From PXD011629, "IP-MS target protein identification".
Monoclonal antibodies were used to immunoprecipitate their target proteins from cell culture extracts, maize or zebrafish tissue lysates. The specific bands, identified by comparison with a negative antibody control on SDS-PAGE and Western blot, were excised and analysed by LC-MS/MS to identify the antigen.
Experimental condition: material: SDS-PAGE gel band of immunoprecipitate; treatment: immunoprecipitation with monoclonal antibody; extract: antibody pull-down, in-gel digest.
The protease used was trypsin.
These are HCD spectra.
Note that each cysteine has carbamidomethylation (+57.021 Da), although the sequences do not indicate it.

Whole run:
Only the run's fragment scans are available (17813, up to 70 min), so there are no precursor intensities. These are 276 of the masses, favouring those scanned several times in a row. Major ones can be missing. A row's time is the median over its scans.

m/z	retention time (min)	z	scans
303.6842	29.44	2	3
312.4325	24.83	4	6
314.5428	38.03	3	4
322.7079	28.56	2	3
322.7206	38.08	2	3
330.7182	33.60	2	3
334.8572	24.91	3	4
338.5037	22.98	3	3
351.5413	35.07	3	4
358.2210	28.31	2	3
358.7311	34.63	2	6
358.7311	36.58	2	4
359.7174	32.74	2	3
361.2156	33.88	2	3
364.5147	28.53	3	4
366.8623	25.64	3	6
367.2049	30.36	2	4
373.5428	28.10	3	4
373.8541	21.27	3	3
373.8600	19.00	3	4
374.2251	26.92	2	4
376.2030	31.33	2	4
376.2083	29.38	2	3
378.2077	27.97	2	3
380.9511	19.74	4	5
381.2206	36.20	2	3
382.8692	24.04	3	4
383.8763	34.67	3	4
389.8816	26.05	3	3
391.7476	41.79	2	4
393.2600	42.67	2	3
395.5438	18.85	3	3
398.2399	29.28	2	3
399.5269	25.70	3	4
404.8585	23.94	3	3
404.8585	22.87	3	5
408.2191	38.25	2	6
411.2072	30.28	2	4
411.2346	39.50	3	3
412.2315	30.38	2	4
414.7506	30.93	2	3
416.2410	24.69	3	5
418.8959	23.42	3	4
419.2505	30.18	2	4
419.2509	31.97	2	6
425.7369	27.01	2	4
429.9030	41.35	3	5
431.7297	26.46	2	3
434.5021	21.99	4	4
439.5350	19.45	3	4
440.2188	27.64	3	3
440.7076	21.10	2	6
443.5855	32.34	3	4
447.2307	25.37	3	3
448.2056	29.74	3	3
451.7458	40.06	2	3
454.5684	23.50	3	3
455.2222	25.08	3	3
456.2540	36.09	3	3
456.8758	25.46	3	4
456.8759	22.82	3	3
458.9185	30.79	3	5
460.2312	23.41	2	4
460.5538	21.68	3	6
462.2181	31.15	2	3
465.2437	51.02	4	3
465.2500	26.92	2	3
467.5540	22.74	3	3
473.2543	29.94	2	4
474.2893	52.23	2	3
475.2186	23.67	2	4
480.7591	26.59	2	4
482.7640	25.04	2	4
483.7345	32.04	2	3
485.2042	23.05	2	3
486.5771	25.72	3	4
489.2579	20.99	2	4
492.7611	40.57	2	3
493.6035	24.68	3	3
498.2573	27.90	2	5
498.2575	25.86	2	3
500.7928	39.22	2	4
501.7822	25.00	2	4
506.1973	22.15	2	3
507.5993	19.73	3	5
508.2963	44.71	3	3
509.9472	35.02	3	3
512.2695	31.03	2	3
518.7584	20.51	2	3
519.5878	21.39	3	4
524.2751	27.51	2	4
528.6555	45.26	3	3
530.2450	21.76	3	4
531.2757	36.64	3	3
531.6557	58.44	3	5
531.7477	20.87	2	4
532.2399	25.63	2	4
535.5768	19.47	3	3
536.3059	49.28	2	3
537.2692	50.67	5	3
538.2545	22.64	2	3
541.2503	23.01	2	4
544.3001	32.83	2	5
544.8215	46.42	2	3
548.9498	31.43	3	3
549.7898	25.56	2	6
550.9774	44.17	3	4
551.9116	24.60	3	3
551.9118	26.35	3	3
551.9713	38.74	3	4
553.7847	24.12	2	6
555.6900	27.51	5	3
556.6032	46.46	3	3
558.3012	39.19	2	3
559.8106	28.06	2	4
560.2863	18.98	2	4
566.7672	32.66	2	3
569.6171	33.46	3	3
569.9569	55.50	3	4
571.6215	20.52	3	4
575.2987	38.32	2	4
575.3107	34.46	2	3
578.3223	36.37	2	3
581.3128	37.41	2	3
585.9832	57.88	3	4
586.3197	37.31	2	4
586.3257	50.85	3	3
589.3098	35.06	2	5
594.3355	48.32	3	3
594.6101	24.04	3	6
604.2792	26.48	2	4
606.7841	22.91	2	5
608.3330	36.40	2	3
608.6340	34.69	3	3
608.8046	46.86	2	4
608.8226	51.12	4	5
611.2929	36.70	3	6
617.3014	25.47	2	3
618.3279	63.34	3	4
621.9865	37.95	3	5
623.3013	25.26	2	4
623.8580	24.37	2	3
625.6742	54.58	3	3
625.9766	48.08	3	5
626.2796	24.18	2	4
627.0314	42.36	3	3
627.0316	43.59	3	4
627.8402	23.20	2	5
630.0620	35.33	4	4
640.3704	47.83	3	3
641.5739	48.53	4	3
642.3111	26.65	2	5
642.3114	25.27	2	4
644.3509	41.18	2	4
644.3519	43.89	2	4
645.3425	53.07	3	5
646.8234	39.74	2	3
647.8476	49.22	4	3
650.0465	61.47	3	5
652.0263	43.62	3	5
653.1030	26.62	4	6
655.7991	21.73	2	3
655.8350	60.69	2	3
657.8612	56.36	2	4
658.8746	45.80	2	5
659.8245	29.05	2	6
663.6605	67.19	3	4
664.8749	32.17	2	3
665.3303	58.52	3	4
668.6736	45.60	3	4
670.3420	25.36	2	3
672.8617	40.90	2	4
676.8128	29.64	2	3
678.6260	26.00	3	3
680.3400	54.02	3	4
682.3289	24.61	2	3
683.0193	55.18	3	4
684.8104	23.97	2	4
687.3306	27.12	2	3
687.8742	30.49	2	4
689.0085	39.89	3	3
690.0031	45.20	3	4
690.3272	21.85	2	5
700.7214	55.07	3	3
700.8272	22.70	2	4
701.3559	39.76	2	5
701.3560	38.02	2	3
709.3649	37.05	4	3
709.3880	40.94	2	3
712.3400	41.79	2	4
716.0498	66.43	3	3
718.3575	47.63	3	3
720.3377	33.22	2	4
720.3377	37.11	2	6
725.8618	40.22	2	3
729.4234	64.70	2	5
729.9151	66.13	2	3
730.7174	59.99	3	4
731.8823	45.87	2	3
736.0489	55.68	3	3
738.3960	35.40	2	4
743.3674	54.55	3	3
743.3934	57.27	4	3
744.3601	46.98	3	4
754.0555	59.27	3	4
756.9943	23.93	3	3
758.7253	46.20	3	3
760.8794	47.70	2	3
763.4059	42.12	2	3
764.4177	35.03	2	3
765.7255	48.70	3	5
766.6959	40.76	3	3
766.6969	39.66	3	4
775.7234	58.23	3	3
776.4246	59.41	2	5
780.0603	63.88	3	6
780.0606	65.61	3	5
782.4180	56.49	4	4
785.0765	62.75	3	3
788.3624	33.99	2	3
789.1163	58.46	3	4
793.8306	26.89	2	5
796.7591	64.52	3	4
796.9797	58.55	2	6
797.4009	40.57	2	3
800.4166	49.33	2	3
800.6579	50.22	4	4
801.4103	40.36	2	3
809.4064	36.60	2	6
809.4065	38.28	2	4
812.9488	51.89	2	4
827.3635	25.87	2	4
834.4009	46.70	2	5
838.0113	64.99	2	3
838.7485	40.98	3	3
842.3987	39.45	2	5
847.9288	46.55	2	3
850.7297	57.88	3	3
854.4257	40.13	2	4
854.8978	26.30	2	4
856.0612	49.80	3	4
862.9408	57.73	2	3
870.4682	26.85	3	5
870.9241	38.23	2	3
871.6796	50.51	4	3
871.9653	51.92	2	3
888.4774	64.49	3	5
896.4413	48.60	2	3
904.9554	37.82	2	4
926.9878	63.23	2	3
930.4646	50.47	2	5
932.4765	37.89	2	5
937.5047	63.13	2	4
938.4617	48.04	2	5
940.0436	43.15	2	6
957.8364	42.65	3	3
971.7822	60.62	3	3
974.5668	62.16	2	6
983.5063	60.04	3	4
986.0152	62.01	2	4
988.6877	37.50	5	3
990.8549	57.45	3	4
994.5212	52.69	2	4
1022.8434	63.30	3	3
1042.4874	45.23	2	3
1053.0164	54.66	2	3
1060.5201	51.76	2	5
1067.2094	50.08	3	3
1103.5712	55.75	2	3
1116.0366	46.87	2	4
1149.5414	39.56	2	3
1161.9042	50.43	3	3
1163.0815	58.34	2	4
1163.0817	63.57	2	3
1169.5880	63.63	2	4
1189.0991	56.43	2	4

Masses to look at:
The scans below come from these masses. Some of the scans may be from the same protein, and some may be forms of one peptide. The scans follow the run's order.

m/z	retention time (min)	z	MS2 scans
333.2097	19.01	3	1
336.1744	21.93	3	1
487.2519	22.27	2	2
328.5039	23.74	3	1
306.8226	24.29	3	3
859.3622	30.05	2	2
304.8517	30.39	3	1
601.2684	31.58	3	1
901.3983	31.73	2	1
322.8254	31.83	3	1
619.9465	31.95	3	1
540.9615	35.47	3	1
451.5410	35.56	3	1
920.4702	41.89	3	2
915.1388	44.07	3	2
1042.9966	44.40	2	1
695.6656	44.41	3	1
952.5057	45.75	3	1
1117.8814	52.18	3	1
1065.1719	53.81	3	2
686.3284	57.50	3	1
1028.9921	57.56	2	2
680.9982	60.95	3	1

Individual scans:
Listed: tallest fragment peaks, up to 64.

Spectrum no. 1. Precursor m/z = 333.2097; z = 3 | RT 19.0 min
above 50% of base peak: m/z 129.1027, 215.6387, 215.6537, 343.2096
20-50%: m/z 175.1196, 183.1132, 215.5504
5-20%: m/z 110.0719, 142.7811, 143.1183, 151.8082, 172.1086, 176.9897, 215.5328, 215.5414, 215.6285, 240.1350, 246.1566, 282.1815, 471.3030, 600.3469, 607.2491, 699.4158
Peak annotations: y1 +R = 175.1196; y2 +A = 246.1566; y3 +P = 343.2096; y3++ = 172.1086; y4 +K = 471.3030; y5 +E = 600.3469; y6 +V = 699.4158; b2-NH3 = 183.1132; b3-NH3 = 282.1815
Rank 1: KAVVEKPAR
How sure: confident, 99%
Protein: Pre-mRNA-splicing factor ATP-dependent RNA helicase DHX16 (DHX16, O60231, Homo sapiens)

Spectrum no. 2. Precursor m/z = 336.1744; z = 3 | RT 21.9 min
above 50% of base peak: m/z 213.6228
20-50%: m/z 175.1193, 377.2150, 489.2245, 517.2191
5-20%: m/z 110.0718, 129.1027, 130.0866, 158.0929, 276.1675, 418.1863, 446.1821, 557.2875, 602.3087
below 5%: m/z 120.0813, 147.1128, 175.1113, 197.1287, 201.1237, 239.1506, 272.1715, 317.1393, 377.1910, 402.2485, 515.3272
Peak annotations: y1 +R = 175.1193; y2 +T = 276.1675; y3 +T = 377.2150; b2 +CR = 317.1393; b3 +E = 446.1821; b4 +A = 517.2191; y1-NH3 = 158.0929; a3 = 418.1863; a4 = 489.2245
Rank 1: CREALTTR
How sure: confident, 99%
Protein: Golgi apparatus protein 1 (GLG1, Q92896, Homo sapiens)

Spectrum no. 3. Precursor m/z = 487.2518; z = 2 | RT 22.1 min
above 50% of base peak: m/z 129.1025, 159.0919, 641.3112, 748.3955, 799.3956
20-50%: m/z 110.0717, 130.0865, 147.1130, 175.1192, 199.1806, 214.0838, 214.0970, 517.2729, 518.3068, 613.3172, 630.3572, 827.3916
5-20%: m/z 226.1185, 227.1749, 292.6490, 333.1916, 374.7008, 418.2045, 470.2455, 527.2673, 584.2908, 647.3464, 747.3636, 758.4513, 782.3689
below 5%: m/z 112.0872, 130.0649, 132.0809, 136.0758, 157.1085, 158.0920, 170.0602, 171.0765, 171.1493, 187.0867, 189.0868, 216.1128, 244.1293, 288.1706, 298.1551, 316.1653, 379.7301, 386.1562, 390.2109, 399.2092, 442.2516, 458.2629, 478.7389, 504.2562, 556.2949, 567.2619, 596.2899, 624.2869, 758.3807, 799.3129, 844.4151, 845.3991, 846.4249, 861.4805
Peak annotations: y1 +K = 147.1130; y2 +W = 333.1916; y3 +G = 390.2109; y5 +GG = 504.2562; b5 = 399.2092; b6 +A = 470.2455; b7 +G = 527.2673; b8 +G = 584.2908; b8++ = 292.6490; b9 +G = 641.3112; b10 +W = 827.3916; y1-H2O = 129.1025; y1-NH3 = 130.0865; y2-NH3 = 316.1653; b8-NH3 = 567.2619; b9-NH3 = 624.2869; a6 = 442.2516; a8 = 556.2949; a9 = 613.3172; a10 = 799.3956; parent-NH3++ = 478.7389; imm. R-NH3 = 112.0872; imm. W = 159.0919
Rank 1: RGGAGAGGGWK
How sure: confident, 99%
Protein: Golgi apparatus protein 1 (GLG1, Q92896, Homo sapiens)

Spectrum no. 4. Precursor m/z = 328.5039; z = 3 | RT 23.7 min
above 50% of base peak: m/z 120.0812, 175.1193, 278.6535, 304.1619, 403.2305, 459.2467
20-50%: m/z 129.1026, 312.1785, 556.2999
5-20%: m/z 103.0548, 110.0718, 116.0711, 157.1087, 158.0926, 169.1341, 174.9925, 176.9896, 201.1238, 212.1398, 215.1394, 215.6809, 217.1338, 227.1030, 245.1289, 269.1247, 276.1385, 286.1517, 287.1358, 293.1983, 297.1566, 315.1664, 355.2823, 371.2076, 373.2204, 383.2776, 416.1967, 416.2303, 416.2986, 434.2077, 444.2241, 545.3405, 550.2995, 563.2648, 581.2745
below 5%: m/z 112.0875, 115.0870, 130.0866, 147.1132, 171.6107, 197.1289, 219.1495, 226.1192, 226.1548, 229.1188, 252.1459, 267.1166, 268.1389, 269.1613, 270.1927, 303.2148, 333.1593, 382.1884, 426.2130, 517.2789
Peak annotations: y1 +R = 175.1193; y2 +E = 304.1619; y3 +V = 403.2305; y4 +F = 550.2995; b2 +M(+15.99)K = 276.1385; b3 +G = 333.1593; b4 +T = 434.2077; b5 +F = 581.2745; y1-H2O = 157.1087; y1-NH3 = 158.0926; y2-H2O = 286.1517; y2-NH3 = 287.1358; b2-CH4SO = 212.1398; b3-CH4SO = 269.1613; b4-H2O = 416.1967; b5-CH4SO = 517.2789; b5-H2O = 563.2648; int VE-CO = 201.1238; int VE = 229.1188; imm. R-NH3 = 112.0875; imm. F = 120.0812
Rank 1: M(+15.99)KGTFVER
How sure: confident, 99%
Protein: U1 small nuclear ribonucleoprotein A (SNRPA, P09012, Homo sapiens)

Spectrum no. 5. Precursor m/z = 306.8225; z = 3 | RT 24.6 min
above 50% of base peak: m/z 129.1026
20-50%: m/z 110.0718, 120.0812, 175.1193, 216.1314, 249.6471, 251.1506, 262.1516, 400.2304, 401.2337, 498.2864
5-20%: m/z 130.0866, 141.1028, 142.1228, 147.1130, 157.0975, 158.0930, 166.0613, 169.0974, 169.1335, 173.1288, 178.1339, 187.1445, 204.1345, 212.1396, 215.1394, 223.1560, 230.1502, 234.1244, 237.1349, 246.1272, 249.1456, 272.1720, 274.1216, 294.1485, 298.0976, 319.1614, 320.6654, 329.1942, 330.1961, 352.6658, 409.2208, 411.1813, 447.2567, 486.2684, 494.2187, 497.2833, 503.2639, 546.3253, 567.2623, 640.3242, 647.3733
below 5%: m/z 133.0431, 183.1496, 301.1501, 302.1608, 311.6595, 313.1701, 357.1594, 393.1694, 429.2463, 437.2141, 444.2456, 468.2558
Peak annotations: y1 +K = 147.1130; y2 +M(+15.99) = 294.1485; y4 +CL = 567.2623; y5++ +H = 352.6658; b2 +TL = 215.1394; y1-H2O = 129.1026; y1-NH3 = 130.0866; y2-CH4SO = 230.1502; y4-CH4SO = 503.2639; y5-CH4SO = 640.3242; y5-CH4SO++ = 320.6654; b4-H2O = 494.2187; a2 = 187.1445; parent-NH3+++ = 301.1501; imm. H = 110.0718; imm. C(cam) = 133.0431
Rank 1: TLHCLM(+15.99)K
How sure: probable, 90%
Protein: Golgi apparatus protein 1 (GLG1, Q92896, Homo sapiens)

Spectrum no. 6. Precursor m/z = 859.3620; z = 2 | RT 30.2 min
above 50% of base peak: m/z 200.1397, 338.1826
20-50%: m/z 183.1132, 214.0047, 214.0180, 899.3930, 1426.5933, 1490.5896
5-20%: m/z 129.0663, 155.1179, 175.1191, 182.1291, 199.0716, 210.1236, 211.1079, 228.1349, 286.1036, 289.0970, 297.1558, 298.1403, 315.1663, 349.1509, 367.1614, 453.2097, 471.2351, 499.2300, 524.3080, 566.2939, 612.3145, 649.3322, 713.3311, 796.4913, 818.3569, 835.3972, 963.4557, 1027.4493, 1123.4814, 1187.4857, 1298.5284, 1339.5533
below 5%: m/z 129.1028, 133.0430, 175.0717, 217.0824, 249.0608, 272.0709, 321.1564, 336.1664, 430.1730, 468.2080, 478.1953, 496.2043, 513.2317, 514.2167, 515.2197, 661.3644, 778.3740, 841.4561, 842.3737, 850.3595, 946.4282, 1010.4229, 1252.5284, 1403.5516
Peak annotations: y1 +R = 175.1191; y2 +Y = 338.1826; y3 +D = 453.2097; y4 +L = 566.2939; y5 +M(+15.99) = 713.3311; y6 +E = 842.3737; y7 +G = 899.3930; y8 +Q = 1027.4493; y9 +C = 1187.4857; y11 +SE = 1403.5516; y12 +S = 1490.5896; b2 +QV = 228.1349; b3 +S = 315.1663; y2-NH3 = 321.1564; y5-CH4SO = 649.3322; y6-CH4SO = 778.3740; y7-CH4SO = 835.3972; y8-CH4SO = 963.4557; y8-NH3 = 1010.4229; y9-CH4SO = 1123.4814; y10-CH4SO = 1252.5284; y11-CH4SO = 1339.5533; y12-CH4SO = 1426.5933; b2-H2O = 210.1236; b2-NH3 = 211.1079; b3-H2O = 297.1558; b3-NH3 = 298.1403; b5-H2O = 513.2317; b5-NH3 = 514.2167; a2 = 200.1397; parent-H2O++ = 850.3595; int SS = 175.0717; int SE-H2O = 199.0716; int SE = 217.0824; int CQ = 289.0970; imm. C(cam) = 133.0430
Rank 1: QVSSECQGEM(+15.99)LDYR
How sure: confident, 99%
Protein: Golgi apparatus protein 1 (GLG1, Q92896, Homo sapiens)

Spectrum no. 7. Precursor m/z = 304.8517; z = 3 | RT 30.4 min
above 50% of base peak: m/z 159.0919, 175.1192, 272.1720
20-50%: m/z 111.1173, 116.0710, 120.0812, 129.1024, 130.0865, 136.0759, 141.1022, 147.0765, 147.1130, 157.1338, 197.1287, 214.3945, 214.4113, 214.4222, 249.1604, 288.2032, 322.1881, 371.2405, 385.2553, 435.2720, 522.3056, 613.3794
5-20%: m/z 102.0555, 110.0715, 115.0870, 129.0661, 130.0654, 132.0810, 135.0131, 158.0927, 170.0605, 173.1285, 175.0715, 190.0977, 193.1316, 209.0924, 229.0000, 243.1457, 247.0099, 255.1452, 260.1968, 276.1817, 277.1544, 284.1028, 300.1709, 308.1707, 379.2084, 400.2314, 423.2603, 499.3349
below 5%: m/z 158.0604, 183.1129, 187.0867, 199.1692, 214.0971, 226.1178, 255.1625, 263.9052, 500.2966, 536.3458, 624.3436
Peak annotations: y1 +R = 175.1192; y2 +P = 272.1720; y3 +V = 371.2405; y4 +K = 499.3349; y5 +N = 613.3794; y6++ +W = 400.2314; b2 +LW = 300.1709; y1-NH3 = 158.0927; y2-NH3 = 255.1452; imm. W = 159.0919
Rank 1: LWNKVPR
How sure: confident, 99%
Protein: Pre-mRNA-splicing factor ATP-dependent RNA helicase DHX16 (DHX16, O60231, Homo sapiens)

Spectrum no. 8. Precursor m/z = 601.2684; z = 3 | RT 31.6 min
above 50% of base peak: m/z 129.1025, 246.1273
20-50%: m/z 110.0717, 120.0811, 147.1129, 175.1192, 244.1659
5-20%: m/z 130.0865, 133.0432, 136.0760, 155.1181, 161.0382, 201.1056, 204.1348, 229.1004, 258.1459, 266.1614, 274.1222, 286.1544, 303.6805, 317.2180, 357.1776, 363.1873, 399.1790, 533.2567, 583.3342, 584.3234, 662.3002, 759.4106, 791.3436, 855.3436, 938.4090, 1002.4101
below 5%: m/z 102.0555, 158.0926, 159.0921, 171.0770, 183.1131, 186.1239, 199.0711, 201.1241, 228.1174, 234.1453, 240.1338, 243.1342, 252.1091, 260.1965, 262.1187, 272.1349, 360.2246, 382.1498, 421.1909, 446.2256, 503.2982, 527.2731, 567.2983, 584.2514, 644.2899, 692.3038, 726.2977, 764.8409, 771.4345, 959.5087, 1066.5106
Peak annotations: y1 +K = 147.1129; y3 +SE = 363.1873; y6 +ESM(+15.99) = 726.2977; y7 +E = 855.3436; y8 +F = 1002.4101; y12++ = 764.8409; b2 +CL = 274.1222; b3 +F = 421.1909; y1-H2O = 129.1025; y1-NH3 = 130.0865; y2-H2O = 258.1459; y4-CH4SO = 446.2256; y5-CH4SO = 533.2567; y6-CH4SO = 662.3002; y7-CH4SO = 791.3436; y8-CH4SO = 938.4090; y9-CH4SO = 1066.5106; a1 = 133.0432; a2 = 246.1273; int NH = 252.1091; int FN = 262.1187; int HK = 266.1614; int FNH = 399.1790; int FNHK = 527.2731; imm. E = 102.0555; imm. H = 110.0717; imm. F = 120.0811
Rank 1: CLFNHKFEESM(+15.99)SEK
How sure: confident, 99%
Protein: Golgi apparatus protein 1 (GLG1, Q92896, Homo sapiens)

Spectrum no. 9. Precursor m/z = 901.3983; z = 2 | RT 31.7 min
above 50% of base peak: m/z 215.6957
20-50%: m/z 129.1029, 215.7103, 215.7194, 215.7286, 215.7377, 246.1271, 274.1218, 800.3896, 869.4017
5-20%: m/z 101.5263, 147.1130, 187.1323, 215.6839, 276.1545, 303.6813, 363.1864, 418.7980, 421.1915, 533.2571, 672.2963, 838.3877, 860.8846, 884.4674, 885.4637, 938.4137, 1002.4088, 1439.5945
The same neutral mass as scan 8, in a different charge state and at about the same time. Shared peaks include that scan's b2, b3, y1, y3 and y8.
Peak annotations: y1 +K = 147.1130; y2 +E = 276.1545; y3 +S = 363.1864; y8 = 1002.4088; b2 +CL = 274.1218; b3 +F = 421.1915; b5 +NH = 672.2963; b6 +K = 800.3896; b11 = 1439.5945; y1-H2O = 129.1029; y5-CH4SO = 533.2571; y8-CH4SO = 938.4137; a2 = 246.1271; parent-CH4SO++ = 869.4017
Rank 1: CLFNHKFEESM(+15.99)SEK
How sure: confident, 99%
Protein: Golgi apparatus protein 1 (GLG1, Q92896, Homo sapiens)

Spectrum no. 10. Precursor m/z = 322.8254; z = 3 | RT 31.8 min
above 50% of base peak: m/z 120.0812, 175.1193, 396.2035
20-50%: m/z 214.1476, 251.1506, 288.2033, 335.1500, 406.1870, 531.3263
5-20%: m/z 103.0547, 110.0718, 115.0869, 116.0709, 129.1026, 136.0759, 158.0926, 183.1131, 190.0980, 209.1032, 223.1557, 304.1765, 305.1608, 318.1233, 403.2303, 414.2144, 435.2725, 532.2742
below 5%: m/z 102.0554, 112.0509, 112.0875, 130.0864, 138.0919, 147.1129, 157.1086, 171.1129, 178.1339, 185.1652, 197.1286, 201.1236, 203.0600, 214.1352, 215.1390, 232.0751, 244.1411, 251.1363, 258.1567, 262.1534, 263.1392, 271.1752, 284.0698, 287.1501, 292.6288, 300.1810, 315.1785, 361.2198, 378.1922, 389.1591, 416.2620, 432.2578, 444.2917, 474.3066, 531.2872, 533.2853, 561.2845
Peak annotations: y1 +R = 175.1193; y2 +C = 335.1500; y3 +A = 406.1870; b2 +HL = 251.1506; b3 +Y = 414.2144; b4 +F = 561.2845; y1-H2O = 157.1086; y1-NH3 = 158.0926; y2-NH3 = 318.1233; y3-NH3 = 389.1591; b3-H2O = 396.2035; a2 = 223.1557; a4 = 533.2853; int AC = 232.0751; imm. H = 110.0718; imm. R-NH3 = 112.0875; imm. F = 120.0812; imm. Y = 136.0759
Rank 1: HLYFACR
How sure: probable, 95%
Protein: Golgi apparatus protein 1 (GLG1, Q92896, Homo sapiens)

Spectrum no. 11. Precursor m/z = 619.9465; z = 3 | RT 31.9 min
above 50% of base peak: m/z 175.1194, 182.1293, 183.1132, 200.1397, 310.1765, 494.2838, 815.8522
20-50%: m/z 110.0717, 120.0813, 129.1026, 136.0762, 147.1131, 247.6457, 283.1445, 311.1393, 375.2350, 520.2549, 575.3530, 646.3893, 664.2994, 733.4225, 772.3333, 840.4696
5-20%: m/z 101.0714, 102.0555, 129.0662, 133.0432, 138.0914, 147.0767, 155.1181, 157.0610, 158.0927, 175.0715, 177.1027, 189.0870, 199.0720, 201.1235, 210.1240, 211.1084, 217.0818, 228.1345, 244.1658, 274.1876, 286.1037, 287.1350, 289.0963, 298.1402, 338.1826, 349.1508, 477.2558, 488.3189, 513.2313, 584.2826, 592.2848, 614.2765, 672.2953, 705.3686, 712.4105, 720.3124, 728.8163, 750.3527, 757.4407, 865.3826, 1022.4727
Peak annotations: y1 +R = 175.1194; y3 +YR = 494.2838; y3++ = 247.6457; y8++ = 520.2549; y9++ +Q = 584.2826; y10++ +C = 664.2994; y11++ +E = 728.8163; y12++ +S = 772.3333; y13++ +S = 815.8522; y14++ +V = 865.3826; b2 +QV = 228.1345; y1-NH3 = 158.0927; y3-NH3 = 477.2558; y4-NH3 = 592.2848; y5-NH3 = 705.3686; y8-NH3 = 1022.4727; y11-NH3++ = 720.3124; b2-H2O = 210.1240; b2-NH3 = 211.1084; b3-NH3 = 298.1402; b5-H2O = 513.2313; a1 = 101.0714; a2 = 200.1397; parent-NH3+++ = 614.2765; int SS-CO = 147.0767; int SS-H2O = 157.0610; int SS = 175.0715; int SE-CO = 189.0870; int SE-H2O = 199.0720; int SE = 217.0818; int CQ = 289.0963; imm. E = 102.0555; imm. C(cam) = 133.0432; imm. Y = 136.0762
Rank 1: QVSSECQGEMLDYRR
How sure: confident, 99%
Protein: Golgi apparatus protein 1 (GLG1, Q92896, Homo sapiens)

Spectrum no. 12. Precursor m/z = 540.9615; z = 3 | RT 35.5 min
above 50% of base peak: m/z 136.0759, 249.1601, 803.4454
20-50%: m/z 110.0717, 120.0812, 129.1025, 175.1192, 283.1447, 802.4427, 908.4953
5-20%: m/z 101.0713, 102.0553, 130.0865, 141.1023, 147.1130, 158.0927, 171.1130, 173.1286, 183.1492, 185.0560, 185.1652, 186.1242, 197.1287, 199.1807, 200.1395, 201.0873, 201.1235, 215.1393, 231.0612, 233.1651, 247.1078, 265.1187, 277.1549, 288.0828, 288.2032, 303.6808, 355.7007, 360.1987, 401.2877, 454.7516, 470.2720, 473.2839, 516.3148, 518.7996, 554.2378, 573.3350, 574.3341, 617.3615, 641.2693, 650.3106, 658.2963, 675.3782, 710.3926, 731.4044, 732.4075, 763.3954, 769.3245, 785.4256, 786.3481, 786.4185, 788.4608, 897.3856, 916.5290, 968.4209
Peak annotations: none
Rank 1: unassigned

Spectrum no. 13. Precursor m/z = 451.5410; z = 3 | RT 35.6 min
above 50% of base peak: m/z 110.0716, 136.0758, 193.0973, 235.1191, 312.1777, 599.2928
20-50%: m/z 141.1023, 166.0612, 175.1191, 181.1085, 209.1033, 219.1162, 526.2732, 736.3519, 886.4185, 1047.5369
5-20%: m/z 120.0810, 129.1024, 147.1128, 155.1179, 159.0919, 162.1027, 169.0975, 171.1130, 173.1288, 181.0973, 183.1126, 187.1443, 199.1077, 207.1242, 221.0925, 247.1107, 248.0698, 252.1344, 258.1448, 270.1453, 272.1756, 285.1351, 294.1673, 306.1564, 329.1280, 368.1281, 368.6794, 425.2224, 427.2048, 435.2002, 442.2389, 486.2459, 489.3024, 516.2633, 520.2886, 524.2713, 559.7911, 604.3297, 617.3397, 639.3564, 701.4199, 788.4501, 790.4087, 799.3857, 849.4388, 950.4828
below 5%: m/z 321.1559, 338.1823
Peak annotations: y1 +R = 175.1191; y2 +H = 312.1777; y3 +D = 427.2048; y4 +V = 526.2732; y5 +L = 639.3564; y6 +C = 799.3857; y7 +S = 886.4185; b2 +GY = 221.0925; b3 +M(+15.99) = 368.1281; y2-H2O = 294.1673; y7-NH3++ = 435.2002; a2 = 193.0973; int M(+15.99)V-CO = 219.1162; int M(+15.99)V = 247.1107; int SC = 248.0698; imm. H = 110.0716; imm. Y = 136.0758
Rank 1: GYM(+15.99)VSCLVDHR
How sure: confident, 99%
Protein: Golgi apparatus protein 1 (GLG1, Q92896, Homo sapiens)

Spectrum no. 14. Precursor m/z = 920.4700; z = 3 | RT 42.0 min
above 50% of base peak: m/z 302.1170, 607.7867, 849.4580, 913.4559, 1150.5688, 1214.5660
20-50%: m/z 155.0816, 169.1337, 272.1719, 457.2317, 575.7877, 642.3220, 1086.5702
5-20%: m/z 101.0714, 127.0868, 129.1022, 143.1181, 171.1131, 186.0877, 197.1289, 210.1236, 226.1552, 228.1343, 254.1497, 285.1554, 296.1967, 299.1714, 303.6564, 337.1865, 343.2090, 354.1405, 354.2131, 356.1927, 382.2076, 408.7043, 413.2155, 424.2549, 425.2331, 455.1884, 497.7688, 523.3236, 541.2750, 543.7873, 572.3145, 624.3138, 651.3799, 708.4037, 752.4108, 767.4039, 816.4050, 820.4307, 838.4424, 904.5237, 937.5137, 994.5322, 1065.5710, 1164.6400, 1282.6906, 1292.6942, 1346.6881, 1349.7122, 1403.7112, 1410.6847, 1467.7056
Peak annotations: y2 +PR = 272.1719; y3 +A = 343.2090; y5 +TQ = 572.3145; y7 +PM(+15.99) = 816.4050; y7++ = 408.7043; y8 +P = 913.4559; y8++ = 457.2317; y11 +PGM(+15.99) = 1214.5660; y11++ = 607.7867; y13 +PV = 1410.6847; y14 +G = 1467.7056; b2 +AV = 171.1131; b3 +Q = 299.1714; b4 +G = 356.1927; b5 +G = 413.2155; b7 +GA = 541.2750; b8 +T = 642.3220; b10 +PV = 838.4424; b11 +V = 937.5137; b12 +G = 994.5322; b13 +A = 1065.5710; b14 +V = 1164.6400; b15 +Q = 1292.6942; b16 +G = 1349.7122; y7-CH4SO = 752.4108; y8-CH4SO = 849.4580; y8-CH4SO++ = 425.2331; y11-CH4SO = 1150.5688; y11-CH4SO++ = 575.7877; y13-CH4SO = 1346.6881; y14-CH4SO = 1403.7112; b8-H2O = 624.3138; b10-H2O = 820.4307; a2 = 143.1181; int GP-CO = 127.0868; int GP = 155.0816; int PV-CO = 169.1337; int QG = 186.0877; int PV = 197.1289; int VQ = 228.1343; int GPV = 254.1497; int VQG = 285.1554; int PVV = 296.1967; int PGM(+15.99) = 302.1170; int VQGP = 382.2076; int PVVGA = 424.2549; int PVVGAV = 523.3236; imm. Q = 101.0714
Rank 1: AVQGGGATPVVGAVQGPVPGM(+15.99)PPM(+15.99)TQAPR
How sure: confident, 99%
Protein: U1 small nuclear ribonucleoprotein A (SNRPA, P09012, Homo sapiens)

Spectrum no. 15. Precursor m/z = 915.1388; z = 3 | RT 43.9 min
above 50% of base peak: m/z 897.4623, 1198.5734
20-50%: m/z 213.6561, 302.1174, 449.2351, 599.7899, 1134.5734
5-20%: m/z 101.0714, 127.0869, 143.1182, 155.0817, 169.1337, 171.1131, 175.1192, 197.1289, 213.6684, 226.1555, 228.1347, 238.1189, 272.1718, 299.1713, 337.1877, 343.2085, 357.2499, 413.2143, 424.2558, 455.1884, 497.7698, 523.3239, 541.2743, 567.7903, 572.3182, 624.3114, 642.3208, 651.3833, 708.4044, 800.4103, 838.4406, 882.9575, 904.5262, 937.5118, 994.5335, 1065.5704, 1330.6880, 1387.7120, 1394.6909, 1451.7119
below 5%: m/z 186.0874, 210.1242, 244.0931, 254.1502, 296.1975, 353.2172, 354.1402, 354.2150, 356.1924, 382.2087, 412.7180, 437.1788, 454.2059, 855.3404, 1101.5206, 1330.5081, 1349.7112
Relative to scan 14, the neutral mass is about 15.99 Da lighter. Recurring here: scan 14's b10, b11, b12, b13, b16, y2, y3 and y5. Shifted by that mass, divided by the ion's charge: scan 14's y7 to 800.4103, y8 to 897.4623, y8++ to 449.2351, y11 to 1198.5734, y11++ to 599.7899.
Peak annotations: y1 +R = 175.1192; y2 +P = 272.1718; y3 +A = 343.2085; y5 +TQ = 572.3182; y7 +PM = 800.4103; y8 +P = 897.4623; y8++ = 449.2351; y10 +GM(+15.99) = 1101.5206; y11 +P = 1198.5734; y11++ = 599.7899; y13 +PV = 1394.6909; y14 +G = 1451.7119; b2 +AV = 171.1131; b3 +Q = 299.1713; b4 +G = 356.1924; b5 +G = 413.2143; b7 +GA = 541.2743; b8 +T = 642.3208; b10 +PV = 838.4406; b11 +V = 937.5118; b12 +G = 994.5335; b13 +A = 1065.5704; b16 +VQG = 1349.7112; y11-CH4SO = 1134.5734; y11-CH4SO++ = 567.7903; y13-CH4SO = 1330.6880; y14-CH4SO = 1387.7120; b8-H2O = 624.3114; a2 = 143.1182; int GP-CO = 127.0869; int GP = 155.0817; int PV-CO = 169.1337; int QG = 186.0874; int PV = 197.1289; int VQ = 228.1347; int GPV = 254.1502; int PVV = 296.1975; int PGM(+15.99) = 302.1174; int PVVG = 353.2172; int VQGP = 382.2087; int PVVGA = 424.2558; int PVVGAV = 523.3239; imm. Q = 101.0714
Rank 1: AVQGGGATPVVGAVQGPVPGM(+15.99)PPMTQAPR
How sure: confident, 99%
Protein: U1 small nuclear ribonucleoprotein A (SNRPA, P09012, Homo sapiens)

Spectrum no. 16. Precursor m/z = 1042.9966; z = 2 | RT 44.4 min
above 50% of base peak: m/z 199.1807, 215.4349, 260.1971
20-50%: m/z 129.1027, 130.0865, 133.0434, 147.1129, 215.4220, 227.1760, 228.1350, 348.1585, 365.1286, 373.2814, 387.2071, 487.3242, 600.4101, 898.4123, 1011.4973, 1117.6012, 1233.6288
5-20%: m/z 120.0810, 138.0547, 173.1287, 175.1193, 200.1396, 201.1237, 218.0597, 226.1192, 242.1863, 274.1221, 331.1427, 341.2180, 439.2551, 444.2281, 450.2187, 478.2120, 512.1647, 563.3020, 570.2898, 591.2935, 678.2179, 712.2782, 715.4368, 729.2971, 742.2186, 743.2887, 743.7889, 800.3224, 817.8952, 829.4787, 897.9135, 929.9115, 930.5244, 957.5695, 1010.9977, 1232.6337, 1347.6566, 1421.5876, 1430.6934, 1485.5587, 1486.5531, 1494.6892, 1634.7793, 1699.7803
Peak annotations: y1 +K = 147.1129; y2 +L = 260.1971; y3 +I = 373.2814; y4 +N = 487.3242; y5 +I = 600.4101; y6 +D = 715.4368; y7 +N = 829.4787; y8 +K = 957.5695; y9 +C = 1117.6012; y10 +D = 1232.6337; y11 +D = 1347.6566; y12 +M(+15.99) = 1494.6892; y15++ +CGF = 929.9115; b2 +LI = 227.1760; b3 +C = 387.2071; b4 +G = 444.2281; b5 +F = 591.2935; b12++ = 743.2887; y1-H2O = 129.1027; y1-NH3 = 130.0865; y2-H2O = 242.1863; y12-CH4SO = 1430.6934; y14-CH4SO = 1634.7793; y15-CH4SO++ = 897.9135; b12-CH4SO = 1421.5876; a2 = 199.1807; a5 = 563.3020; parent-CH4SO++ = 1010.9977; int IN-CO = 200.1396; int CG = 218.0597; int IN = 228.1350; int IC = 274.1221; int ICG = 331.1427; int INI = 341.2180; int CGF = 365.1286; int ICGF = 478.2120; int CGFM(+15.99) = 512.1647; imm. F = 120.0810; imm. C(cam) = 133.0434; b12++ isotope = 743.7889; y15-CH4SO++ isotope = 898.4123; parent-CH4SO++ isotope = 1011.4973; y10 isotope = 1233.6288
Rank 1: LICGFM(+15.99)DDCKNDINILK
How sure: confident, 99%
Protein: Golgi apparatus protein 1 (GLG1, Q92896, Homo sapiens)

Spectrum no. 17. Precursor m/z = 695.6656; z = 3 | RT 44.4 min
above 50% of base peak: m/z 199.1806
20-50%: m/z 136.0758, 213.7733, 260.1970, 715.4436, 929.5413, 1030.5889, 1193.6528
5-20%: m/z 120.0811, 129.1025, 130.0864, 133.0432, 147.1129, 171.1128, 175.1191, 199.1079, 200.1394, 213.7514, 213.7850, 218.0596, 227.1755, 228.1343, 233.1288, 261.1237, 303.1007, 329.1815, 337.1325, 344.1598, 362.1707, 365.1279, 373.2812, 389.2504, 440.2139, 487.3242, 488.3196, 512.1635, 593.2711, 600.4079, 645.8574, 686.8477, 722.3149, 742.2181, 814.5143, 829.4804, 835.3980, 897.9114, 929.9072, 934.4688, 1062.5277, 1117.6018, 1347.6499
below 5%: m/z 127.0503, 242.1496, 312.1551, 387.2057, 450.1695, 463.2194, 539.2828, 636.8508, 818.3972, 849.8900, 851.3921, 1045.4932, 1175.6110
The same neutral mass as scan 16, at another charge and at about the same time. Shared peaks include that scan's y2, y3, y4, y5, y7, y9, y11 and y15++.
Peak annotations: y1 +K = 147.1129; y2 +L = 260.1970; y3 +I = 373.2812; y4 +N = 487.3242; y5 +I = 600.4079; y7 +ND = 829.4804; y9 +CK = 1117.6018; y11 +DD = 1347.6499; y14++ +GFM(+15.99) = 849.8900; y15++ +C = 929.9072; b2 +LI = 227.1755; b3 +C = 387.2057; y1-H2O = 129.1025; y1-NH3 = 130.0864; y15-CH4SO++ = 897.9114; a2 = 199.1806; int CGF = 365.1279; int CGFM(+15.99) = 512.1635; imm. F = 120.0811; imm. C(cam) = 133.0432
Rank 1: LICGFM(+15.99)DDCKNDINILK
How sure: confident, 99%
Protein: Golgi apparatus protein 1 (GLG1, Q92896, Homo sapiens)
Likely interfering peptide: TPYTDVNIVTIR (2+, m/z 696.38): y1 = 175.1191; b2 = 199.1079; b3 = 362.1707; y3 = 389.2504; b4 = 463.2194; y4 = 488.3196; y6 = 715.4436; y7 = 814.5143; y8 = 929.5413; y9 = 1030.5889; y10 = 1193.6528

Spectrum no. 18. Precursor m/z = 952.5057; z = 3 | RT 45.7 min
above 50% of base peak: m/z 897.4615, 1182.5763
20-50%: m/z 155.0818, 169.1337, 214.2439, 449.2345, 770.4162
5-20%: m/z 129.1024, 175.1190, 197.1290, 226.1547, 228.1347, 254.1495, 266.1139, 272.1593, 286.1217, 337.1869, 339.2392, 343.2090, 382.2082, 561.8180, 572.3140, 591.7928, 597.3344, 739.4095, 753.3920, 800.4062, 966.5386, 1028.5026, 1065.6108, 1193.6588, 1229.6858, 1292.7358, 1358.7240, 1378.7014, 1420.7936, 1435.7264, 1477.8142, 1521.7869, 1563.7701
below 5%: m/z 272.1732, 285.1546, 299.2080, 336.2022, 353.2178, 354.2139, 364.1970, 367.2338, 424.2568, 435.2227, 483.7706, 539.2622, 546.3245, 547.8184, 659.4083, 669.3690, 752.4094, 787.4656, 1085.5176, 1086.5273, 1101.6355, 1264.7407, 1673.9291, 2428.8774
Relative to scan 14, the neutral mass is about 96.11 Da heavier. Shared peaks include that scan's y2, y3 and y5.
Peak annotations: y1 +R = 175.1190; y2 +P = 272.1732; y3 +A = 343.2090; y5 +TQ = 572.3140; y7 +PM = 800.4062; y8 +P = 897.4615; y8++ = 449.2345; y9 +M = 1028.5026; y10 +G = 1085.5176; y11 +P = 1182.5763; y11++ = 591.7928; y13 +PV = 1378.7014; y14 +G = 1435.7264; y15 +Q = 1563.7701; b3 +KAV = 299.2080; b8 = 669.3690; b9 +T = 770.4162; b11 +PV = 966.5386; b11++ = 483.7706; b12 +V = 1065.6108; b13++ +G = 561.8180; b14 +A = 1193.6588; b14++ = 597.3344; b15 +V = 1292.7358; b16 +Q = 1420.7936; b17 +G = 1477.8142; b17++ = 739.4095; b19 +PV = 1673.9291; b9-H2O = 752.4094; b9-NH3 = 753.3920; a15 = 1264.7407; int GP = 155.0818; int PV-CO = 169.1337; int PV = 197.1290; int VQ = 228.1347; int GPV = 254.1495; int VQG = 285.1546; int PGM = 286.1217; int PVVG = 353.2178; int VQGP = 382.2082; int PVVGA = 424.2568; y10 isotope = 1086.5273
Rank 1: KAVQGGGATPVVGAVQGPVPGMPPMTQAPR
How sure: confident, 99%
Protein: U1 small nuclear ribonucleoprotein A (SNRPA, P09012, Homo sapiens)

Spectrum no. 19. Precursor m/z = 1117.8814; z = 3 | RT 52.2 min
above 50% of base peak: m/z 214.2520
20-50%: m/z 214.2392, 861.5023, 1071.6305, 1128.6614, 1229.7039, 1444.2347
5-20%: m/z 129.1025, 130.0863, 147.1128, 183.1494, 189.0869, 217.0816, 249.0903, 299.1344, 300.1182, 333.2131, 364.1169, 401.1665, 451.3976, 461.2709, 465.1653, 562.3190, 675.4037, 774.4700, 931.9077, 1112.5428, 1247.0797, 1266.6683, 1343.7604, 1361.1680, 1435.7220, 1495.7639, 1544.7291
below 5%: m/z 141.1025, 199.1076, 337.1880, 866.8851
Peak annotations: y1 +K = 147.1128; y3 +SV = 333.2131; y4 +Q = 461.2709; y5 +T = 562.3190; y6 +L = 675.4037; y7 +V = 774.4700; y8 +S = 861.5023; y10 +PL = 1071.6305; y11 +G = 1128.6614; y12 +T = 1229.7039; y13 +N = 1343.7604; y22++ = 1266.6683; y25++ +PEE = 1444.2347; b2 +SE = 217.0816; b3 +M(+15.99) = 364.1169; b4 +T = 465.1653; b14++ = 866.8851; y1-H2O = 129.1025; y1-NH3 = 130.0863; y25-NH3++ = 1435.7220; b3-CH4SO = 300.1182; b4-CH4SO = 401.1665; b27-H2O++ = 1544.7291; a2 = 189.0869; int TP = 199.1076; int M(+15.99)T = 249.0903
Rank 1: SEM(+15.99)TPEELQKREEEEFNTGPLSVLTQSVK
How sure: confident, 99%
Protein: Small nuclear ribonucleoprotein Sm D2 (SNRPD2, P62316, Homo sapiens)

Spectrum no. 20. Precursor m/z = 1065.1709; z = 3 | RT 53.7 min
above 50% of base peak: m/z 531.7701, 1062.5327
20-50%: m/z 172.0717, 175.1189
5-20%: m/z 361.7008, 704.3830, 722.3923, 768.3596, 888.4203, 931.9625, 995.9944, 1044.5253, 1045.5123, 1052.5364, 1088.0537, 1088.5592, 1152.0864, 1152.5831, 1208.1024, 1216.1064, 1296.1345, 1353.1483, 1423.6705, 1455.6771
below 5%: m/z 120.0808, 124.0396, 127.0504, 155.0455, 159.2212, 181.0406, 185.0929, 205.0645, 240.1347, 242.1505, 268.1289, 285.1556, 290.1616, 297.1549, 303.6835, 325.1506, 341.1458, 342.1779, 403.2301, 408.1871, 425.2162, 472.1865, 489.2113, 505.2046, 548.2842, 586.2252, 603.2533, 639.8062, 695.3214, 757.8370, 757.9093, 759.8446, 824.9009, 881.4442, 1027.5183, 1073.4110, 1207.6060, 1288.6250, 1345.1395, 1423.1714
Peak annotations: y1 +R = 175.1189; y3 +ID = 403.2301; y5 +YR = 722.3923; y5++ = 361.7008; y9 = 1062.5327; y9++ = 531.7701; y11++ +TD = 639.8062; y13++ +QE = 768.3596; y14++ +I = 824.9009; y15++ +L = 881.4442; y16++ +T = 931.9625; y17++ +Q = 995.9944; y18++ +L = 1052.5364; y19++ +A = 1088.0537; y20++ +Q = 1152.0864; y21++ +Q = 1216.1064; y22++ +C = 1296.1345; y23++ +N = 1353.1483; b2 +GN = 172.0717; b3 +L = 285.1556; b4 +G = 342.1779; b5 +M(+15.99) = 489.2113; b6 +N = 603.2533; y5-H2O = 704.3830; y9-H2O = 1044.5253; y9-NH3 = 1045.5123; y12-H2O++ = 695.3214; y13-NH3++ = 759.8446; y21-NH3++ = 1207.6060; b2-NH3 = 155.0455; b3-NH3 = 268.1289; b4-NH3 = 325.1506; b5-CH4SO = 425.2162; b5-NH3 = 472.1865; b6-NH3 = 586.2252; b10-NH3 = 1073.4110; int GM(+15.99) = 205.0645; int LQ = 242.1505; int DPGA = 341.1458; int DYRI = 548.2842; y19++ isotope = 1088.5592; y20++ isotope = 1152.5831
Rank 1: GNLGM(+15.99)NCQQALQTLIQETDPGADYRIDR
How sure: confident, 99%
Protein: Golgi apparatus protein 1 (GLG1, Q92896, Homo sapiens)

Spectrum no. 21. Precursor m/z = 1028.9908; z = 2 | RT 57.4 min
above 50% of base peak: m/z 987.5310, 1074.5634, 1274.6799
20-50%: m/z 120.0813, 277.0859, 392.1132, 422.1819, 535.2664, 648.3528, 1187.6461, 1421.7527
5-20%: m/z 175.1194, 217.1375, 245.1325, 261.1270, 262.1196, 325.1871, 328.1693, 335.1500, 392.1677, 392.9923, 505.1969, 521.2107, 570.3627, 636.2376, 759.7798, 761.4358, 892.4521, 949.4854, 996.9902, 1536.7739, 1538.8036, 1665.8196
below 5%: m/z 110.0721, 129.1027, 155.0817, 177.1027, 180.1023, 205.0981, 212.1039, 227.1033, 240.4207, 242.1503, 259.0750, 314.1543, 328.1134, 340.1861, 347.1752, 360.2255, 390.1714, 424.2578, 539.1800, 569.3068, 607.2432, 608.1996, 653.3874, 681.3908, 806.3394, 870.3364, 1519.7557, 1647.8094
Peak annotations: y1 +R = 175.1194; y2 +C = 335.1500; y3 +S = 422.1819; y4 +L = 535.2664; y5 +I = 648.3528; y6 +I = 761.4358; y8 +PE = 987.5310; y9 +S = 1074.5634; y10 +L = 1187.6461; y11 +S = 1274.6799; y12 +F = 1421.7527; y13 +D = 1536.7739; y14 +E = 1665.8196; b2 +ML = 245.1325; b3 +M(+15.99) = 392.1677; b4 +E = 521.2107; b5 +D = 636.2376; b7 +FS = 870.3364; y13-NH3 = 1519.7557; y14-H2O = 1647.8094; b3-CH4SO = 328.1693; b7-CH4SO = 806.3394; a2 = 217.1375; parent-CH4SO++ = 996.9902; int PE = 227.1033; int M(+15.99)E-H2O = 259.0750; int LM(+15.99) = 261.1270; int M(+15.99)E = 277.0859; int PEI = 340.1861; int LM(+15.99)E = 390.1714; int M(+15.99)ED = 392.1132; int LM(+15.99)ED = 505.1969; int M(+15.99)EDF = 539.1800; int PEIILS = 653.3874; imm. F = 120.0813
Rank 1: MLM(+15.99)EDFSLSPEIILSCR
How sure: possible, 50%
Other possibilities: M(+15.99)LMEDFSLSPEIILSCR (possible, 50%)
The doubt is over which residue is modified.
Protein: Golgi apparatus protein 1 (GLG1, Q92896, Homo sapiens)

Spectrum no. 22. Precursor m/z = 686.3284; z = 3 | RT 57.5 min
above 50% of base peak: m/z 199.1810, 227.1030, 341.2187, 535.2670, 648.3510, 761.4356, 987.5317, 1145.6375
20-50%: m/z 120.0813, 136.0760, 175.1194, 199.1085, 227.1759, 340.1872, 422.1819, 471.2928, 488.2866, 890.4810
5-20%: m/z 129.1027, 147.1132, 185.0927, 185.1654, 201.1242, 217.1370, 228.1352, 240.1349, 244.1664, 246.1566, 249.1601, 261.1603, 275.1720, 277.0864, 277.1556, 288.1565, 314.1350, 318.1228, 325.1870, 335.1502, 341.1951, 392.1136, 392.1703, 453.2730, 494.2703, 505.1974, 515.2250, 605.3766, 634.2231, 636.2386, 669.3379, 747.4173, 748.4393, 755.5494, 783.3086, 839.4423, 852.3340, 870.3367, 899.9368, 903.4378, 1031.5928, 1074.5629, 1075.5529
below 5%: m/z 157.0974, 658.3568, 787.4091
Peak annotations: y1 +R = 175.1194; y2 +C = 335.1502; y3 +S = 422.1819; y4 +L = 535.2670; y5 +I = 648.3510; y6 +I = 761.4356; y7 +E = 890.4810; y8 +P = 987.5317; y8++ = 494.2703; y9 +S = 1074.5629; b3 +M(+15.99)LM = 392.1703; b5 +ED = 636.2386; b6 +F = 783.3086; b7 +S = 870.3367; y2-NH3 = 318.1228; b7-H2O = 852.3340; int SP-CO = 157.0974; int SP = 185.0927; int PE-CO = 199.1085; int II-CO = 199.1810; int SL = 201.1242; int PE = 227.1030; int II = 227.1759; int SLS = 288.1565; int SPE = 314.1350; int PEI = 340.1872; int PEII = 453.2730; imm. F = 120.0813
Rank 1: M(+15.99)LMEDFSLSPEIILSCR
How sure: possible, 55%
Other possibilities: MLM(+15.99)EDFSLSPEIILSCR (possible, 45%)
The doubt is over which residue is modified.
Protein: Golgi apparatus protein 1 (GLG1, Q92896, Homo sapiens)

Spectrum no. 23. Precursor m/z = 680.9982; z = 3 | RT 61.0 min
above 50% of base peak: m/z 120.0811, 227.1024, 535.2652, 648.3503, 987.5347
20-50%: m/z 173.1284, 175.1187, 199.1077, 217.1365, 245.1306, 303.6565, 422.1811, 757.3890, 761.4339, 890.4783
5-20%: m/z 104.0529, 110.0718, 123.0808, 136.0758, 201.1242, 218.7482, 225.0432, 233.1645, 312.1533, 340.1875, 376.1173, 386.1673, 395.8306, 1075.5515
Peak annotations: y1 +R = 175.1187; y3 +SC = 422.1811; y4 +L = 535.2652; y5 +I = 648.3503; y6 +I = 761.4339; y7 +E = 890.4783; y8 +P = 987.5347; b2 +ML = 245.1306; a2 = 217.1365; int SL-CO = 173.1284; int PE-CO = 199.1077; int SL = 201.1242; int PE = 227.1024; int PEI = 340.1875; int MED = 376.1173; imm. M = 104.0529; imm. F = 120.0811
Rank 1: MLMEDFSLSPEIILSCR
How sure: confident, 99%
Protein: Golgi apparatus protein 1 (GLG1, Q92896, Homo sapiens)

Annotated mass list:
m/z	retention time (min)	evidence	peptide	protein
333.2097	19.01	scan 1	KAVVEKPAR	DHX16
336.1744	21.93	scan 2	CREALTTR	GLG1
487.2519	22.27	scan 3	RGGAGAGGGWK	GLG1
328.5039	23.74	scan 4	M(+15.99)KGTFVER	SNRPA
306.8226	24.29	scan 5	TLHCLM(+15.99)K	GLG1
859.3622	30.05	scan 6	QVSSECQGEM(+15.99)LDYR	GLG1
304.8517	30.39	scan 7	LWNKVPR	DHX16
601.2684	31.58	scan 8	CLFNHKFEESM(+15.99)SEK	GLG1
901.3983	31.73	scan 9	CLFNHKFEESM(+15.99)SEK	GLG1
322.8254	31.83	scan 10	HLYFACR	GLG1
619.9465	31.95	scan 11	QVSSECQGEMLDYRR	GLG1
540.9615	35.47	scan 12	unknown	-
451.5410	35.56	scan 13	GYM(+15.99)VSCLVDHR	GLG1
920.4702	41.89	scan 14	AVQGGGATPVVGAVQGPVPGM(+15.99)PPM(+15.99)TQAPR	SNRPA
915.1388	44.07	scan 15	AVQGGGATPVVGAVQGPVPGM(+15.99)PPMTQAPR	SNRPA
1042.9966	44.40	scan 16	LICGFM(+15.99)DDCKNDINILK	GLG1
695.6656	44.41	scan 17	LICGFM(+15.99)DDCKNDINILK	GLG1
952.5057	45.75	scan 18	KAVQGGGATPVVGAVQGPVPGMPPMTQAPR	SNRPA
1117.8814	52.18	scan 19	SEM(+15.99)TPEELQKREEEEFNTGPLSVLTQSVK	SNRPD2
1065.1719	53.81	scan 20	GNLGM(+15.99)NCQQALQTLIQETDPGADYRIDR	GLG1
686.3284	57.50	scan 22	M(+15.99)LMEDFSLSPEIILSCR (site uncertain)	GLG1
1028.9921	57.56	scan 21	MLM(+15.99)EDFSLSPEIILSCR (site uncertain)	GLG1
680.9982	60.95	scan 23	MLMEDFSLSPEIILSCR	GLG1

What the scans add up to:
- Scans 1 and 7: 2 peptides of Pre-mRNA-splicing factor ATP-dependent RNA helicase DHX16 (DHX16, O60231, Homo sapiens). These scans cover residues 66-81 of its 1041 residues.
- Scans 2, 3, 5, 6, 8, 9, 10, 11, 13, 16, 17, 20, 21, 22 and 23: 11 peptides of Golgi apparatus protein 1 (GLG1, Q92896, Homo sapiens). These scans cover residues 101-111, 198-208, 233-249, 311-317, 337-358, 414-445, 461-467 and 474-501 of its 1179 residues.
- Scans 4, 14, 15 and 18: 3 peptides of U1 small nuclear ribonucleoprotein A (SNRPA, P09012, Homo sapiens). These scans cover residues 97-104 and 123-152 of its 282 residues.